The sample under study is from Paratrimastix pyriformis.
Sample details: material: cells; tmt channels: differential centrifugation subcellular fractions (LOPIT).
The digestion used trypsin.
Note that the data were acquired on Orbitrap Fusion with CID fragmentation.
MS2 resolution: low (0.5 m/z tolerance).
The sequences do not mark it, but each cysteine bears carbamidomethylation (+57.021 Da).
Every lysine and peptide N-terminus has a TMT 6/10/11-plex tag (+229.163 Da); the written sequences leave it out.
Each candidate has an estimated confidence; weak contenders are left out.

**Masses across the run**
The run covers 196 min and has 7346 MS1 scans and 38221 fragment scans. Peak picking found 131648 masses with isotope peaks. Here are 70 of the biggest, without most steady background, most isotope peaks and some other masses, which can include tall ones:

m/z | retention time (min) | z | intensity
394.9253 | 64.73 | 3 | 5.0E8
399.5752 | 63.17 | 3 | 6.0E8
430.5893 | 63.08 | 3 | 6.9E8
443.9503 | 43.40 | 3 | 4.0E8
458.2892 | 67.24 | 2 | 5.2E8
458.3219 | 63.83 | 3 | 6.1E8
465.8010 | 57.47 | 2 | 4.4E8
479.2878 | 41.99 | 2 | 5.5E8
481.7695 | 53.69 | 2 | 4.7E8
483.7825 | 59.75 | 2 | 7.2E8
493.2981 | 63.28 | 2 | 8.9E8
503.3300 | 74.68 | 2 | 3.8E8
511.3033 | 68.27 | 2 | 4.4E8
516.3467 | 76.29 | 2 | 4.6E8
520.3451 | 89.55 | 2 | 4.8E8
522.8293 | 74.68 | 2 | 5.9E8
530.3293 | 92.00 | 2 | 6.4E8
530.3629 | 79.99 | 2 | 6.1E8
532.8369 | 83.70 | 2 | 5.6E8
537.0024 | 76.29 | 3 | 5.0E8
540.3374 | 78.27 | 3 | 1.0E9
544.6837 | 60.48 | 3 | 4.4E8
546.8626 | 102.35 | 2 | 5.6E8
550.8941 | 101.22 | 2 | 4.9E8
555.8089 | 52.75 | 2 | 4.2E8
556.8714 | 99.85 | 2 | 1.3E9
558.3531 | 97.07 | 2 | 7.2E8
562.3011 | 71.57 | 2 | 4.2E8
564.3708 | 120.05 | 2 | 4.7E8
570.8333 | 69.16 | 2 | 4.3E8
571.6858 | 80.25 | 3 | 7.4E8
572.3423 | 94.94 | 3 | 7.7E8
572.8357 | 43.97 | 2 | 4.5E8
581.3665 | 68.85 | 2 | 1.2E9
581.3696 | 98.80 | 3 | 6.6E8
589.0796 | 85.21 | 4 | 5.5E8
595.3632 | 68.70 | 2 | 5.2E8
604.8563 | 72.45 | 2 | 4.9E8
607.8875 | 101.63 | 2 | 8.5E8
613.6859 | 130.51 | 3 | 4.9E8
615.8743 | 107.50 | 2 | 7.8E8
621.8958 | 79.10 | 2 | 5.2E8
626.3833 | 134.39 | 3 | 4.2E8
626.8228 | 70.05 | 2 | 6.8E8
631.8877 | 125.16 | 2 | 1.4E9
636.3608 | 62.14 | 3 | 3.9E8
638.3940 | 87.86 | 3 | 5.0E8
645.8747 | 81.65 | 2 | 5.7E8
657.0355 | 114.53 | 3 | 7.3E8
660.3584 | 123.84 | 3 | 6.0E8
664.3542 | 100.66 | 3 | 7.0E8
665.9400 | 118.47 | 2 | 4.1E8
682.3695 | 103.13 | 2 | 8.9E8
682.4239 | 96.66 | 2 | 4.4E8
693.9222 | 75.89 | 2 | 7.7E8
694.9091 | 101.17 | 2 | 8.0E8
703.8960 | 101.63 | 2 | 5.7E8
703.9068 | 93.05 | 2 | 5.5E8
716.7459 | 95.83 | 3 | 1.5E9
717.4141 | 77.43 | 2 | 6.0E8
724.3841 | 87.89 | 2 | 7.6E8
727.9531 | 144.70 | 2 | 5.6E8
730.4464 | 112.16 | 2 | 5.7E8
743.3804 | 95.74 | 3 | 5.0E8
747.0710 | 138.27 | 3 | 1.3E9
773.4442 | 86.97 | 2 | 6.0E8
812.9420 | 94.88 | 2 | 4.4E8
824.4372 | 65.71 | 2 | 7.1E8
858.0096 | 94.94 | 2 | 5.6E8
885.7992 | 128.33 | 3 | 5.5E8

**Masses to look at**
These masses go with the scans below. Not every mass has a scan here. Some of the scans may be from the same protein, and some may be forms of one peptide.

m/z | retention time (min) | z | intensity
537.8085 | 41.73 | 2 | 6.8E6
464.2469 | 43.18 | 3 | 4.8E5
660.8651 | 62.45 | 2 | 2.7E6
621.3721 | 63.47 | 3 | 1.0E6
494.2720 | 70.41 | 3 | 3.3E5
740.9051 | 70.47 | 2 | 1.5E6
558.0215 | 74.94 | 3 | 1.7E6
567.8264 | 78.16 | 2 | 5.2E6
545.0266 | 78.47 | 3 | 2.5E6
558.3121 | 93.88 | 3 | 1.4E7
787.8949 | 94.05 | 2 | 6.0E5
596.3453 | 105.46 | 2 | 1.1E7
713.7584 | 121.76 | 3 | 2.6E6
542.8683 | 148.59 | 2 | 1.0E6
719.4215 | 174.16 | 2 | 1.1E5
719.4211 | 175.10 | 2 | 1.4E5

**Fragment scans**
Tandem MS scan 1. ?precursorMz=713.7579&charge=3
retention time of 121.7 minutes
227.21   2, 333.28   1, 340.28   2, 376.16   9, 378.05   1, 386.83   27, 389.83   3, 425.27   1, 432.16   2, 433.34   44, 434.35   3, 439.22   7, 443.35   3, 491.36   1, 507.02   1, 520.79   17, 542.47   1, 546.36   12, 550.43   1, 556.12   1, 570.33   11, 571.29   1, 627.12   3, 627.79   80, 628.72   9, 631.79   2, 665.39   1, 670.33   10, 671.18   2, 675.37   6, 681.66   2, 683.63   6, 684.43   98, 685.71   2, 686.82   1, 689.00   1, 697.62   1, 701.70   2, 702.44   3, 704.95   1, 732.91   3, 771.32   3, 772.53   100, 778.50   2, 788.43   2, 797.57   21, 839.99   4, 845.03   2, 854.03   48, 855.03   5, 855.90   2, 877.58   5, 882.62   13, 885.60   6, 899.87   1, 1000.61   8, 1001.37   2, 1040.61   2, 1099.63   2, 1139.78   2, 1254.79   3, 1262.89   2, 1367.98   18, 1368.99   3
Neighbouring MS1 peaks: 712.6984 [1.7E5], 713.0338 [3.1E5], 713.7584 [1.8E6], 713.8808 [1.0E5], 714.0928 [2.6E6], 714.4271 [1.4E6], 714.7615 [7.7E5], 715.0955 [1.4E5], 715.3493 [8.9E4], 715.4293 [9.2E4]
Peak assignments: y1+ +K = 376.16 | y2+ +G = 433.34 | y3+ +I = 546.36 | y5+ +PE = 772.53 | y5++ = 386.83 | y6+ +L = 885.60 | y6++ = 443.35 | y7+ +D = 1000.61 | y8+ +V = 1099.63 | y9+ +Y = 1262.89 | y9++ = 631.79 | b4+ = 665.39 | b5+ +I = 778.50 | b5++ = 389.83 | b6+ +V = 877.58 | b6++ = 439.22 | b7+ +Y = 1040.61 | b7++ = 520.79 | b8+ +V = 1139.78 | b8++ = 570.33 | b9+ +D = 1254.79 | b9++ = 627.79 | b10+ +L = 1367.98 | b10++ = 684.43 | b11++ +P = 732.91 | b12++ +E = 797.57 | b13++ +I = 854.03 | b14++ +G = 882.62 | b13-H2O++ = 845.03 | y2+ iso1 = 434.35 | b10+ iso1 = 1368.99
First choice: HLGQIVYVDLPEIGK
Certainty: 99%
Protein: Glycine cleavage system H protein (PAPYR_640, B0F467)

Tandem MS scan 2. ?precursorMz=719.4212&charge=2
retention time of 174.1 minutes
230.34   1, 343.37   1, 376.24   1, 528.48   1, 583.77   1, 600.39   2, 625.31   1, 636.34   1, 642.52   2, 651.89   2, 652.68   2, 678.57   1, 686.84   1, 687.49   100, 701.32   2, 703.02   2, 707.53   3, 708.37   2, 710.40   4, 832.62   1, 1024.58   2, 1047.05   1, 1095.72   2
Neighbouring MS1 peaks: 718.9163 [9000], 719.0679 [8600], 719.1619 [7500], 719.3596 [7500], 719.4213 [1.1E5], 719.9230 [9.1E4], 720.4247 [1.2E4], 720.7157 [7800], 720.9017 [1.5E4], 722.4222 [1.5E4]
Peak assignments: y9+ = 1095.72
First choice: IASLLEM[Oxidation]LFR
Certainty: 60%
Protein: N-acylglucosamine 2-epimerase (PAPYR_3440, A0ABQ8UMJ9), if the peptide is right

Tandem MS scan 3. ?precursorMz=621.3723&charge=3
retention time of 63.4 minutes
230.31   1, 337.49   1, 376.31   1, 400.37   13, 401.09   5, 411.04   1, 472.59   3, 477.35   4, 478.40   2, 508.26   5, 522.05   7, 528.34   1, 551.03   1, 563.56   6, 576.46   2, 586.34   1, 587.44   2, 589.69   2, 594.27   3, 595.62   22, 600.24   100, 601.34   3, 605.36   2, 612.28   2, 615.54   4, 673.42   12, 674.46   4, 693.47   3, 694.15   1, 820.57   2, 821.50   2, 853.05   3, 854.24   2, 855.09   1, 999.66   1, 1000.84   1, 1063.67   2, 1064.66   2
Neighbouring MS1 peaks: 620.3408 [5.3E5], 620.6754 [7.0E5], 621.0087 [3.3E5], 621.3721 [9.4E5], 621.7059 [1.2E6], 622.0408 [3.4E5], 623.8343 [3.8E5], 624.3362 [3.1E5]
Peak assignments: y2+ +TK = 477.35 | y3+ +V = 576.46 | y4+ +P = 673.42 | y5+ +M[Oxidation] = 820.57 | y8+ +GSV = 1063.67 | b1+ +K = 587.44 | b3++ +PD = 400.37 | b5++ +GS = 472.59 | b6++ +V = 522.05 | b7++ +M[Oxidation] = 595.62 | b9++ +PV = 693.47 | parent-H2O+++ = 615.54 | y2+ iso1 = 478.40 | y4+ iso1 = 674.46
First choice: KPDGSVM[Oxidation]PVTK
Certainty: 99%
Protein: ALA-interacting subunit 1 (PAPYR_4761, A0ABQ8UKA3)

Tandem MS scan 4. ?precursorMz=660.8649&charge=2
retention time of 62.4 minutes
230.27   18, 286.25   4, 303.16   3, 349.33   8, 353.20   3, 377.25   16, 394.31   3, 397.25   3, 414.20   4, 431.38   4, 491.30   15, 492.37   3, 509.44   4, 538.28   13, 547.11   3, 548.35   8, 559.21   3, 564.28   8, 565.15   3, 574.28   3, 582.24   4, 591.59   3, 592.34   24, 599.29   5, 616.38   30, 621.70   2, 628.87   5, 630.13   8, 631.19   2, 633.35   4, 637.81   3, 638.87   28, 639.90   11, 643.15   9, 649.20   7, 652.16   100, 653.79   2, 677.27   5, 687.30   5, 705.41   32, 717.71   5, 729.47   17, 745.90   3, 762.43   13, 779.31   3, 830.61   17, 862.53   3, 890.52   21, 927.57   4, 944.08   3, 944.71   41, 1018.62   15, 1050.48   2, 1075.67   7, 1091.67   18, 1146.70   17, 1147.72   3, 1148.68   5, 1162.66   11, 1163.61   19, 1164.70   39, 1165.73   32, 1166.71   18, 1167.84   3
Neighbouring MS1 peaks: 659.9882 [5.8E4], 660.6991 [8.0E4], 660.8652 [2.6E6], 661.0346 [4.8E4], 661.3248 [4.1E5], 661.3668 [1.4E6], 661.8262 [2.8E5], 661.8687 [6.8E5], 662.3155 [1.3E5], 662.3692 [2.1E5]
Peak assignments: y3+ +GAR = 303.16 | y4+ +Q = 431.38 | y6+ +GQ = 616.38 | y7+ +I = 729.47 | y8+ +T = 830.61 | y9+ +N = 944.71 | b1+ +F = 377.25 | b2+ +N = 491.30 | b3+ +T = 592.34 | b4+ +I = 705.41 | b5+ +G = 762.43 | b6+ +Q = 890.52 | b7+ +Q = 1018.62 | b8+ +G = 1075.67 | b9+ +A = 1146.70 | y3-NH3+ = 286.25 | y4-NH3+ = 414.20 | y6-NH3+ = 599.29 | y9-NH3+ = 927.57 | b3-H2O+ = 574.28 | a1+ = 349.33 | a3+ = 564.28 | a6+ = 862.53 | parent-H2O++ = 652.16 | b2+ iso1 = 492.37 | b9+ iso1 = 1147.72
First choice: FNTIGQQGAR
Certainty: 99%
Protein: Uncharacterized protein (PAPYR_4395, A0ABQ8UMX7)

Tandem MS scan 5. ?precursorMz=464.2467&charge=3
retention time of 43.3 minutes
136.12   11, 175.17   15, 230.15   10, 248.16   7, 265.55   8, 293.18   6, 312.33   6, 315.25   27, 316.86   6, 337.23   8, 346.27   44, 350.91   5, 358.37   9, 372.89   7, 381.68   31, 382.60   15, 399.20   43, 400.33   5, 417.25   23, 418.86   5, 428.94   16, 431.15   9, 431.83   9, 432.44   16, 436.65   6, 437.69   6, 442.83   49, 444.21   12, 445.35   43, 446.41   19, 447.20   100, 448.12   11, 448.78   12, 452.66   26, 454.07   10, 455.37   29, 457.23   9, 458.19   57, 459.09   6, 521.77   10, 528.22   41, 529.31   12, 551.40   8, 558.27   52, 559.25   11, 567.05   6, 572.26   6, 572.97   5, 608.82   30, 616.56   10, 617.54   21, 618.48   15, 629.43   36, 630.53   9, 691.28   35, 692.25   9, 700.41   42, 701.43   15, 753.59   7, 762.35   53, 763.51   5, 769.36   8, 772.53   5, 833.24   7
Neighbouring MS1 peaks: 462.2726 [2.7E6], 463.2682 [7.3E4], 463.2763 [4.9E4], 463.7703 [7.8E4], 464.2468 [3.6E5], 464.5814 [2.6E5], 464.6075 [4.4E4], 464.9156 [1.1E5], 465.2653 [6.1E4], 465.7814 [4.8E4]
Peak assignments: y1+ +R = 175.17 | y3+ +SH = 399.20 | y4+ +E = 528.22 | y5+ +Y = 691.28 | y5++ = 346.27 | y6+ +A = 762.35 | y6++ = 381.68 | y7+ +A = 833.24 | b2+ +SQ = 445.35 | b3+ +I = 558.27 | b4+ +A = 629.43 | b5+ +A = 700.41 | b5++ = 350.91 | b6++ +Y = 432.44 | b9++ +ESH = 608.82 | y5-H2O++ = 337.23 | a2+ or y7++ = 417.25 | parent-H2O+++ = 458.19 | immonium Y = 136.12 | y3+ iso1 = 400.33 | y4+ iso1 = 529.31 | b3+ iso1 = 559.25 | b4+ iso1 = 630.53 | y5+ iso1 = 692.25 | b5+ iso1 = 701.43 | y6+ iso1 = 763.51
First choice: SQIAAYESHR
Certainty: 99%
Protein: Exo-beta-D-glucosaminidase (PAPYR_3238, A0ABQ8UQ41)

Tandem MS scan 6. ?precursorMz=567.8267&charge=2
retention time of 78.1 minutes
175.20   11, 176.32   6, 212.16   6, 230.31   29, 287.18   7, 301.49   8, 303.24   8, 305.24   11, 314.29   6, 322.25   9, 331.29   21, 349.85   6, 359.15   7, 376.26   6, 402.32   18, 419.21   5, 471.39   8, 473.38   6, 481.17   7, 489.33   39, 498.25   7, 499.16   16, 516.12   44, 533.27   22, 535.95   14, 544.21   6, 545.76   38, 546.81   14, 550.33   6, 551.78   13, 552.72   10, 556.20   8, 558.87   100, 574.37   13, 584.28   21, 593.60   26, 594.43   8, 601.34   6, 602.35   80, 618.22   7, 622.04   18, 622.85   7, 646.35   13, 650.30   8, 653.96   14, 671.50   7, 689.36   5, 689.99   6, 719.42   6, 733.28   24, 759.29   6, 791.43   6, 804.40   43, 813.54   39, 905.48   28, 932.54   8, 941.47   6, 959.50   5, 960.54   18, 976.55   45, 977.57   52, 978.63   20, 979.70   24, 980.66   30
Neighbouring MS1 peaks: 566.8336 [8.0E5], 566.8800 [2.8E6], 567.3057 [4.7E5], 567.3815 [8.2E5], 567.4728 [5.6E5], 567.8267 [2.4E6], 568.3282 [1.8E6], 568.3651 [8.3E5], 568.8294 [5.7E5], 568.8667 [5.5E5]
Peak assignments: y1+ +R = 175.20 | y2+ +F = 322.25 | y4+ +PN = 533.27 | y5+ +L = 646.35 | y6+ +S = 733.28 | y7+ +A = 804.40 | b1+ +T = 331.29 | b2+ +A = 402.32 | b3+ +S = 489.33 | b4+ +L = 602.35 | b6+ +PN = 813.54 | b7+ +F = 960.54 | y2-NH3+ = 305.24 | y3-NH3+ = 419.21 | b3-H2O+ = 471.39 | b4-H2O+ = 584.28 | a1+ = 303.24 | a4+ = 574.37 | a5+ = 671.50 | a7+ = 932.54 | parent-H2O++ = 558.87
First choice: TASLPNFR
Certainty: 99%
Protein: ALA-interacting subunit 1 (PAPYR_4761, A0ABQ8UKA3)

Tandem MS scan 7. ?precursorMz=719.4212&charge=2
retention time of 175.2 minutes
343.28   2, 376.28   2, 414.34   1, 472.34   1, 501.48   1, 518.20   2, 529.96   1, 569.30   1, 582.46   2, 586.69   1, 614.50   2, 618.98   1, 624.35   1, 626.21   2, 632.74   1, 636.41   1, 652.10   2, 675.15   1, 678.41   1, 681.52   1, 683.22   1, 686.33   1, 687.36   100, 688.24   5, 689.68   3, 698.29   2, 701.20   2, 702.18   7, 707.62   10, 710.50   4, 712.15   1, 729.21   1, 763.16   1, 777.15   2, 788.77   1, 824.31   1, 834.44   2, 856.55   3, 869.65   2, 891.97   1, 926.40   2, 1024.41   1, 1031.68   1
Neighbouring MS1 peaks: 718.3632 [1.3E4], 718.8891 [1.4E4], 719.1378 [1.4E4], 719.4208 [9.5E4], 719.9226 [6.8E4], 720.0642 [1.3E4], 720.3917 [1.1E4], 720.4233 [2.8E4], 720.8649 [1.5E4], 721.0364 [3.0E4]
Peak assignments: y4+ = 582.46 | b4+ = 614.50 | b6+ +LE = 856.55
First choice: IASLLEM[Oxidation]LFR
Certainty: 90%
Protein: N-acylglucosamine 2-epimerase (PAPYR_3440, A0ABQ8UMJ9)

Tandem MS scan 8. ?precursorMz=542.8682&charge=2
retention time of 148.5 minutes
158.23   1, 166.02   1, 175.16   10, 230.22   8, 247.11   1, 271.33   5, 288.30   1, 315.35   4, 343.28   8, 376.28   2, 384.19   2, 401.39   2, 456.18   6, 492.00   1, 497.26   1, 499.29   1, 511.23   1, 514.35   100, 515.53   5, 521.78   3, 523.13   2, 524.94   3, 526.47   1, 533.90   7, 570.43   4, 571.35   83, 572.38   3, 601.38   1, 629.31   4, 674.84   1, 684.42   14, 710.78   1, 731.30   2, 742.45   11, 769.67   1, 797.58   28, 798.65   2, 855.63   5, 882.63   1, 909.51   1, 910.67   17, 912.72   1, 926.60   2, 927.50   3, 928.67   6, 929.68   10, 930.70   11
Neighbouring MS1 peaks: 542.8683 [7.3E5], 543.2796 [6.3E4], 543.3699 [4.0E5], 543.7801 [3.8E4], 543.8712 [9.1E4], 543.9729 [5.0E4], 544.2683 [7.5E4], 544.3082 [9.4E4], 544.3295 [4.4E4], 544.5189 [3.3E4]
Peak assignments: y1+ +R = 175.16 | y4+ +LLL = 514.35 | y5+ +D = 629.31 | y6+ +L = 742.45 | b1+ +L = 343.28 | b2+ +L = 456.18 | b3+ +D = 571.35 | b4+ +L = 684.42 | b5+ +L = 797.58 | b6+ +L = 910.67 | parent-H2O++ = 533.90 | y4+ iso1 = 515.53 | b3+ iso1 = 572.38 | b5+ iso1 = 798.65
First choice: LLDLLLR
Certainty: 50%
Also possible: LLDLILR (50%)
These differ only by I and L, which have the same mass.
Protein: RRM domain-containing protein (PAPYR_8140, A0ABQ8UGX7)

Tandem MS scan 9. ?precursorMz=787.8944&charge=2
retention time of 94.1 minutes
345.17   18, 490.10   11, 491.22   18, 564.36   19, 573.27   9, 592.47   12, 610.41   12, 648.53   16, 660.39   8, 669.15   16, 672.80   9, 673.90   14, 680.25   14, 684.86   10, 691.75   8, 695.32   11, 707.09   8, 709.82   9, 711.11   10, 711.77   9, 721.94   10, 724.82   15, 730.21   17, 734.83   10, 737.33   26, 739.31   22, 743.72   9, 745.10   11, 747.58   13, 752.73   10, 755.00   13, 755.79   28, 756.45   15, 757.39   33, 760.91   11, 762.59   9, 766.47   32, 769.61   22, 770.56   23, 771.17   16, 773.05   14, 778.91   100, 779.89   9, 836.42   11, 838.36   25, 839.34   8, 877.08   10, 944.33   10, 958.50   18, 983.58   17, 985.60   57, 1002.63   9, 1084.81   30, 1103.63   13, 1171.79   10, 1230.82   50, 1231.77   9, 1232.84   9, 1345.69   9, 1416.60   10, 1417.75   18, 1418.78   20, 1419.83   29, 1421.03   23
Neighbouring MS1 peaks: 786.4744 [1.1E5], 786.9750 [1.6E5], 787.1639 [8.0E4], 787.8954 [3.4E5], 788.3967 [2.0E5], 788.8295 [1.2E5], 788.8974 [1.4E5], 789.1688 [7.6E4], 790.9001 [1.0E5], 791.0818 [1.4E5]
Peak assignments: y4+ = 491.22 | y6+ +FV = 737.33 | y7+ +V = 836.42 | y8+ +F = 983.58 | y10+ +SC = 1230.82 | b1+ +D = 345.17 | b4+ +SCF = 739.31 | b5+ +V = 838.36 | b6+ +F = 985.60 | y5-NH3+ = 573.27 | parent-H2O++ = 778.91 | b5+ iso1 = 839.34 | y10+ iso1 = 1231.77
First choice: DSCFVFVSQTR
Certainty: 99%
Protein: RRM domain-containing protein (PAPYR_8140, A0ABQ8UGX7)

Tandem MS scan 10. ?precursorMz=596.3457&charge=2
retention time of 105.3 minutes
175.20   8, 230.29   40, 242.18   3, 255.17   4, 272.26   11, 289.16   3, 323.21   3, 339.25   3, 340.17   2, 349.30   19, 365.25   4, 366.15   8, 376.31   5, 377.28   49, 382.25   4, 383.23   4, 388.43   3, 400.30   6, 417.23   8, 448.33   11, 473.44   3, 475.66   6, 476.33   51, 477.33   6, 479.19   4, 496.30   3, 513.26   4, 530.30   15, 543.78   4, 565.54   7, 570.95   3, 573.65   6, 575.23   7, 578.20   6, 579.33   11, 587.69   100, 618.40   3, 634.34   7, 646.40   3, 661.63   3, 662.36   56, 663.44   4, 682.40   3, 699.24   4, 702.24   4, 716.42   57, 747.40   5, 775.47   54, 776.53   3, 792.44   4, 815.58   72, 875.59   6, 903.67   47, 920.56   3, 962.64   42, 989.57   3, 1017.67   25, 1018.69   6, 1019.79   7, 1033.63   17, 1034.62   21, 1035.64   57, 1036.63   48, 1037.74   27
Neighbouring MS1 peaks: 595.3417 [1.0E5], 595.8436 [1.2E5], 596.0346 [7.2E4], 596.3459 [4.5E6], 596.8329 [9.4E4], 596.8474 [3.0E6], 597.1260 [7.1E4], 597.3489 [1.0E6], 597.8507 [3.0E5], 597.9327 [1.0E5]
Peak assignments: y1+ +R = 175.20 | y2+ +N = 289.16 | y3+ +Q = 417.23 | y4+ +L = 530.30 | y5+ +W = 716.42 | y6+ +V = 815.58 | b1+ +F = 377.28 | b2+ +V = 476.33 | b3+ +W = 662.36 | b4+ +L = 775.47 | b5+ +Q = 903.67 | b6+ +N = 1017.67 | y2-NH3+ = 272.26 | y3-NH3+ = 400.30 | y4-NH3+ = 513.26 | a1+ = 349.30 | a2+ = 448.33 | a3+ = 634.34 | a5+ = 875.59 | a6+ = 989.57 | parent-H2O++ = 587.69 | b2+ iso1 = 477.33 | b3+ iso1 = 663.44 | b4+ iso1 = 776.53 | b6+ iso1 = 1018.69
First choice: FVWLQNR
Certainty: 99%
Protein: N-acylglucosamine 2-epimerase (PAPYR_3440, A0ABQ8UMJ9)

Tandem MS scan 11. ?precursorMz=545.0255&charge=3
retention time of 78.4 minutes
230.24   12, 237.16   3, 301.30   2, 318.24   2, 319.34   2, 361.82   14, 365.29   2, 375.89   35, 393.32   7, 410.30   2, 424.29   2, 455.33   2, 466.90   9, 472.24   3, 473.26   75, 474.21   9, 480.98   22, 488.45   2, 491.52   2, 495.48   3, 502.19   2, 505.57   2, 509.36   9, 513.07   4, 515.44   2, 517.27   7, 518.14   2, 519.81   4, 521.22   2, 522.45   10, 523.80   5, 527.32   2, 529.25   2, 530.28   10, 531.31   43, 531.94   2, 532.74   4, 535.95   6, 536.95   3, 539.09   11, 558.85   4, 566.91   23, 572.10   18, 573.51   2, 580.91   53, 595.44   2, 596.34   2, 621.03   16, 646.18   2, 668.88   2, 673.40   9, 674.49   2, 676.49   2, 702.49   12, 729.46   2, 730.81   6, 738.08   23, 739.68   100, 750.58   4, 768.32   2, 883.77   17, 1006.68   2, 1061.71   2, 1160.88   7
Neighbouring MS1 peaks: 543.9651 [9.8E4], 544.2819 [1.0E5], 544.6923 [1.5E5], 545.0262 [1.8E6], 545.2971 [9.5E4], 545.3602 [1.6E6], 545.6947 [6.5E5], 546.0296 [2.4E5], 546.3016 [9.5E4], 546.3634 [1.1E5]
Peak assignments: y2+ +PK = 473.26 | y2++ = 237.16 | y4+ +TV = 673.40 | y6+ +PL = 883.77 | b1+ +Y = 393.32 | b2+ +K = 750.58 | b2++ = 375.89 | b3++ +P = 424.29 | b4++ +L = 480.98 | b5+ +T = 1061.71 | b5++ = 531.31 | b6+ +V = 1160.88 | b6++ = 580.91 | b5-H2O++ = 522.45 | b6-H2O++ or y3+ = 572.10 | parent-H2O+++ = 539.09 | y2+ iso1 = 474.21 | y4+ iso1 = 674.49
First choice: YKPLTVPK
Certainty: 99%
Protein: Uncharacterized protein (PAPYR_4520, A0ABQ8ULY8)

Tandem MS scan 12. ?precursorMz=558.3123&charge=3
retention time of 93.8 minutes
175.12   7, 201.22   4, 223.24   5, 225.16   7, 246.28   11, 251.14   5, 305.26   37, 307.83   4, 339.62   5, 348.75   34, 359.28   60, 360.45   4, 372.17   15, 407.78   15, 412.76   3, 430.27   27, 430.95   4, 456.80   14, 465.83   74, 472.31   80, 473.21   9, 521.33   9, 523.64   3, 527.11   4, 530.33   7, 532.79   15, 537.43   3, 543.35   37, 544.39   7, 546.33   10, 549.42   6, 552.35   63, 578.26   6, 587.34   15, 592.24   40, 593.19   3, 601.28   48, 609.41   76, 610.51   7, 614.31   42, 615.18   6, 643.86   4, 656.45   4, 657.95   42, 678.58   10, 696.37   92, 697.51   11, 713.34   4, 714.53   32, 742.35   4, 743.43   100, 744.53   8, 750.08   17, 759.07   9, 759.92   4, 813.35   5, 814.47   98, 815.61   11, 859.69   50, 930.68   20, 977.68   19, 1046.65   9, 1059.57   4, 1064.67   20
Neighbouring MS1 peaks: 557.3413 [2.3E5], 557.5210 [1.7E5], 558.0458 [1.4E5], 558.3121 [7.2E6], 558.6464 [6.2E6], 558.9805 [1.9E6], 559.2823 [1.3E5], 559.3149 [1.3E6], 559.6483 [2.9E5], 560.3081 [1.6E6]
Peak assignments: y1+ +R = 175.12 | y2+ +A = 246.28 | y5+ +HIL = 609.41 | y6+ +S = 696.37 | y6++ = 348.75 | y7++ +Y = 430.27 | y8+ +A = 930.68 | y8++ = 465.83 | y9+ +E = 1059.57 | y9++ = 530.33 | b3+ +EIA = 543.35 | b4+ +A = 614.31 | b5+ +E = 743.43 | b6+ +A = 814.47 | b6++ = 407.78 | b7+ +Y = 977.68 | b8+ +S = 1064.67 | b8++ = 532.79 | b11++ +HIL = 714.53 | b12++ +A = 750.08 | y8-H2O++ = 456.80 | y9-H2O++ = 521.33 | b8-H2O+ = 1046.65 | y3+ or b1+ = 359.28 | y4+ or b2+ = 472.31 | b9++ or y11++ = 601.28 | y12++ or b10++ = 657.95 | parent-H2O+++ = 552.35 | b3+ iso1 = 544.39 | y5+ iso1 = 610.51 | b4+ iso1 = 615.18 | y6+ iso1 = 697.51 | b5+ iso1 = 744.53 | b6+ iso1 = 815.61
First choice: EIAAEAYSHILAR
Certainty: 99%
Protein: N-acylglucosamine 2-epimerase (PAPYR_3440, A0ABQ8UMJ9)

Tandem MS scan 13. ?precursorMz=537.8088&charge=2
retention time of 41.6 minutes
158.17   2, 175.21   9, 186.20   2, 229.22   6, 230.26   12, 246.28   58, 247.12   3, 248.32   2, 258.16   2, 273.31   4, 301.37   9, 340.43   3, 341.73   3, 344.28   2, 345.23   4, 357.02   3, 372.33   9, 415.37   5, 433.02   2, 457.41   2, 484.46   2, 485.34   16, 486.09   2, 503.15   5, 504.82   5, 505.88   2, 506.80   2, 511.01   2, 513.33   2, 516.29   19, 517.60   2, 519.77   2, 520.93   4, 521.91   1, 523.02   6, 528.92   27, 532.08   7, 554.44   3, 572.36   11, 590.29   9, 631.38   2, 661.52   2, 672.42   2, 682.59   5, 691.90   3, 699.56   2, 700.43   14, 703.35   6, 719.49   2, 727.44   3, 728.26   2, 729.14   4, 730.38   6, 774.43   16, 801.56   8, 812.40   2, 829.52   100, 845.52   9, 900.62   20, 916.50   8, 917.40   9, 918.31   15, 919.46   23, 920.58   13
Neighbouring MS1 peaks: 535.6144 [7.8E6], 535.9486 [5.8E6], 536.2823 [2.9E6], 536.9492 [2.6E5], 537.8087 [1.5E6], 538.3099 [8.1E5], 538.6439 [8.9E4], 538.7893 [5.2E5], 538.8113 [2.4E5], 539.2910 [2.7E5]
Peak assignments: y1+ +R = 175.21 | y2+ +A = 246.28 | y5+ +SQE = 590.29 | y6+ +L = 703.35 | y7+ +A = 774.43 | b1+ +A = 301.37 | b2+ +A = 372.33 | b3+ +L = 485.34 | b4+ +S = 572.36 | b5+ +Q = 700.43 | b6+ +E = 829.52 | b7+ +A = 900.62 | y1-NH3+ = 158.17 | y2-NH3+ = 229.22 | b4-H2O+ = 554.44 | b5-H2O+ = 682.59 | a1+ = 273.31 | a2+ = 344.28 | a3+ = 457.41 | a5+ = 672.42 | parent-H2O++ = 528.92
First choice: AALSQEAR
Certainty: 99%
Protein: Uncharacterized protein (PAPYR_4395, A0ABQ8UMX7)

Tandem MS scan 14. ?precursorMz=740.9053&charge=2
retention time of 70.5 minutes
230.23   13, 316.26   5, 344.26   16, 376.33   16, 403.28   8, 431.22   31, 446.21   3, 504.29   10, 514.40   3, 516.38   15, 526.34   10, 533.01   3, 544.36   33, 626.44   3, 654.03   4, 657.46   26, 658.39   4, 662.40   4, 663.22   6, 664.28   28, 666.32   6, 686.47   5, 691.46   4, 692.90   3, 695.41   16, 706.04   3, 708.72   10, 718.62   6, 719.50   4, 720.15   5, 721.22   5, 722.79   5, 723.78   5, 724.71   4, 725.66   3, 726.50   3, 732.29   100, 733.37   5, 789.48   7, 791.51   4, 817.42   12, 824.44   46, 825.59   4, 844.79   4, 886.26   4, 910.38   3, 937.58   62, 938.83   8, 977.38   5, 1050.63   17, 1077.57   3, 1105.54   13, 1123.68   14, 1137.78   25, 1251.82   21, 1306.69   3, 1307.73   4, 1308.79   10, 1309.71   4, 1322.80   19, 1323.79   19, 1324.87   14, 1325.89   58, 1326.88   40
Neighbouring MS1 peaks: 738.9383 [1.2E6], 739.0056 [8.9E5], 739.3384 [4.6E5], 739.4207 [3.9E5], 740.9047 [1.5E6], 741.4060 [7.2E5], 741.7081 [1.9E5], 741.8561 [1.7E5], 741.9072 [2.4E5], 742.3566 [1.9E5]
Peak assignments: y1+ +K = 376.33 | y2+ +Q = 504.29 | y3+ +C = 664.28 | y4+ +C = 824.44 | y5+ +L = 937.58 | y6+ +I = 1050.63 | y7+ +S = 1137.78 | b1+ +N = 344.26 | b2+ +S = 431.22 | b3+ +I = 544.36 | b4+ +L = 657.46 | b5+ +C = 817.42 | b6+ +C = 977.38 | b7+ +Q = 1105.54 | b3-H2O+ = 526.34 | a1+ = 316.26 | a2+ = 403.28 | a3+ = 516.38 | a5+ = 789.48 | a7+ = 1077.57 | parent-H2O++ = 732.29 | b4+ iso1 = 658.39 | y4+ iso1 = 825.59
First choice: NSILCCQK
Certainty: 99%
Protein: Exo-beta-D-glucosaminidase (PAPYR_3238, A0ABQ8UQ41)

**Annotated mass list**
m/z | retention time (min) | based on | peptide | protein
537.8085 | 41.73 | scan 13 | AALSQEAR | Uncharacterized protein (A0ABQ8UMX7)
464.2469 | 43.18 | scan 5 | SQIAAYESHR | Exo-beta-D-glucosaminidase (A0ABQ8UQ41)
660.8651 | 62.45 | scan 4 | FNTIGQQGAR | Uncharacterized protein (A0ABQ8UMX7)
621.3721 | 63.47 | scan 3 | KPDGSVM[Oxidation]PVTK | ALA-interacting subunit 1 (A0ABQ8UKA3)
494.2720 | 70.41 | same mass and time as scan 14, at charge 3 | NSILCCQK | Exo-beta-D-glucosaminidase (A0ABQ8UQ41)
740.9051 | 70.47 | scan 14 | NSILCCQK | Exo-beta-D-glucosaminidase (A0ABQ8UQ41)
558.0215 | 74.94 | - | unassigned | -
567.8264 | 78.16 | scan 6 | TASLPNFR | ALA-interacting subunit 1 (A0ABQ8UKA3)
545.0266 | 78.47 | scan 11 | YKPLTVPK | Uncharacterized protein (A0ABQ8ULY8)
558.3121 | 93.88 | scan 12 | EIAAEAYSHILAR | N-acylglucosamine 2-epimerase (A0ABQ8UMJ9)
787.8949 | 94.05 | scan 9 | DSCFVFVSQTR | RRM domain-containing protein (A0ABQ8UGX7)
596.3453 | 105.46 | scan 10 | FVWLQNR | N-acylglucosamine 2-epimerase (A0ABQ8UMJ9)
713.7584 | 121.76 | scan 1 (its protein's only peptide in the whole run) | HLGQIVYVDLPEIGK | Glycine cleavage system H protein (B0F467) (rests on one peptide)
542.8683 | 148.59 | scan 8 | LLDLLLR (I or L uncertain) | RRM domain-containing protein (A0ABQ8UGX7)
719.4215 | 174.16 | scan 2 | IASLLEM[Oxidation]LFR (uncertain) | N-acylglucosamine 2-epimerase (A0ABQ8UMJ9), if the peptide is right
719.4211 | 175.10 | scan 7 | IASLLEM[Oxidation]LFR | N-acylglucosamine 2-epimerase (A0ABQ8UMJ9)

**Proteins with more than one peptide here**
- Scans 3 and 6: 2 peptides of ALA-interacting subunit 1 (PAPYR_4761, A0ABQ8UKA3). These scans cover residues 170-180 and 216-223 of its 340 residues.
- Scans 4 and 13: 2 peptides of Uncharacterized protein (PAPYR_4395, A0ABQ8UMX7). These scans cover residues 246-255 and 299-306 of its 318 residues.
- Scans 5 and 14: 2 peptides of Exo-beta-D-glucosaminidase (PAPYR_3238, A0ABQ8UQ41). These scans cover residues 265-272 and 1012-1021 of its 1293 residues.
- Scans 7, 10 and 12: 3 peptides of N-acylglucosamine 2-epimerase (PAPYR_3440, A0ABQ8UMJ9). These scans cover residues 65-71, 152-164 and 228-237 of its 430 residues. Scan 2 may belong here too.
- Scans 8 and 9: 2 peptides of RRM domain-containing protein (PAPYR_8140, A0ABQ8UGX7). These scans cover residues 421-431 and 1288-1294 of its 1544 residues.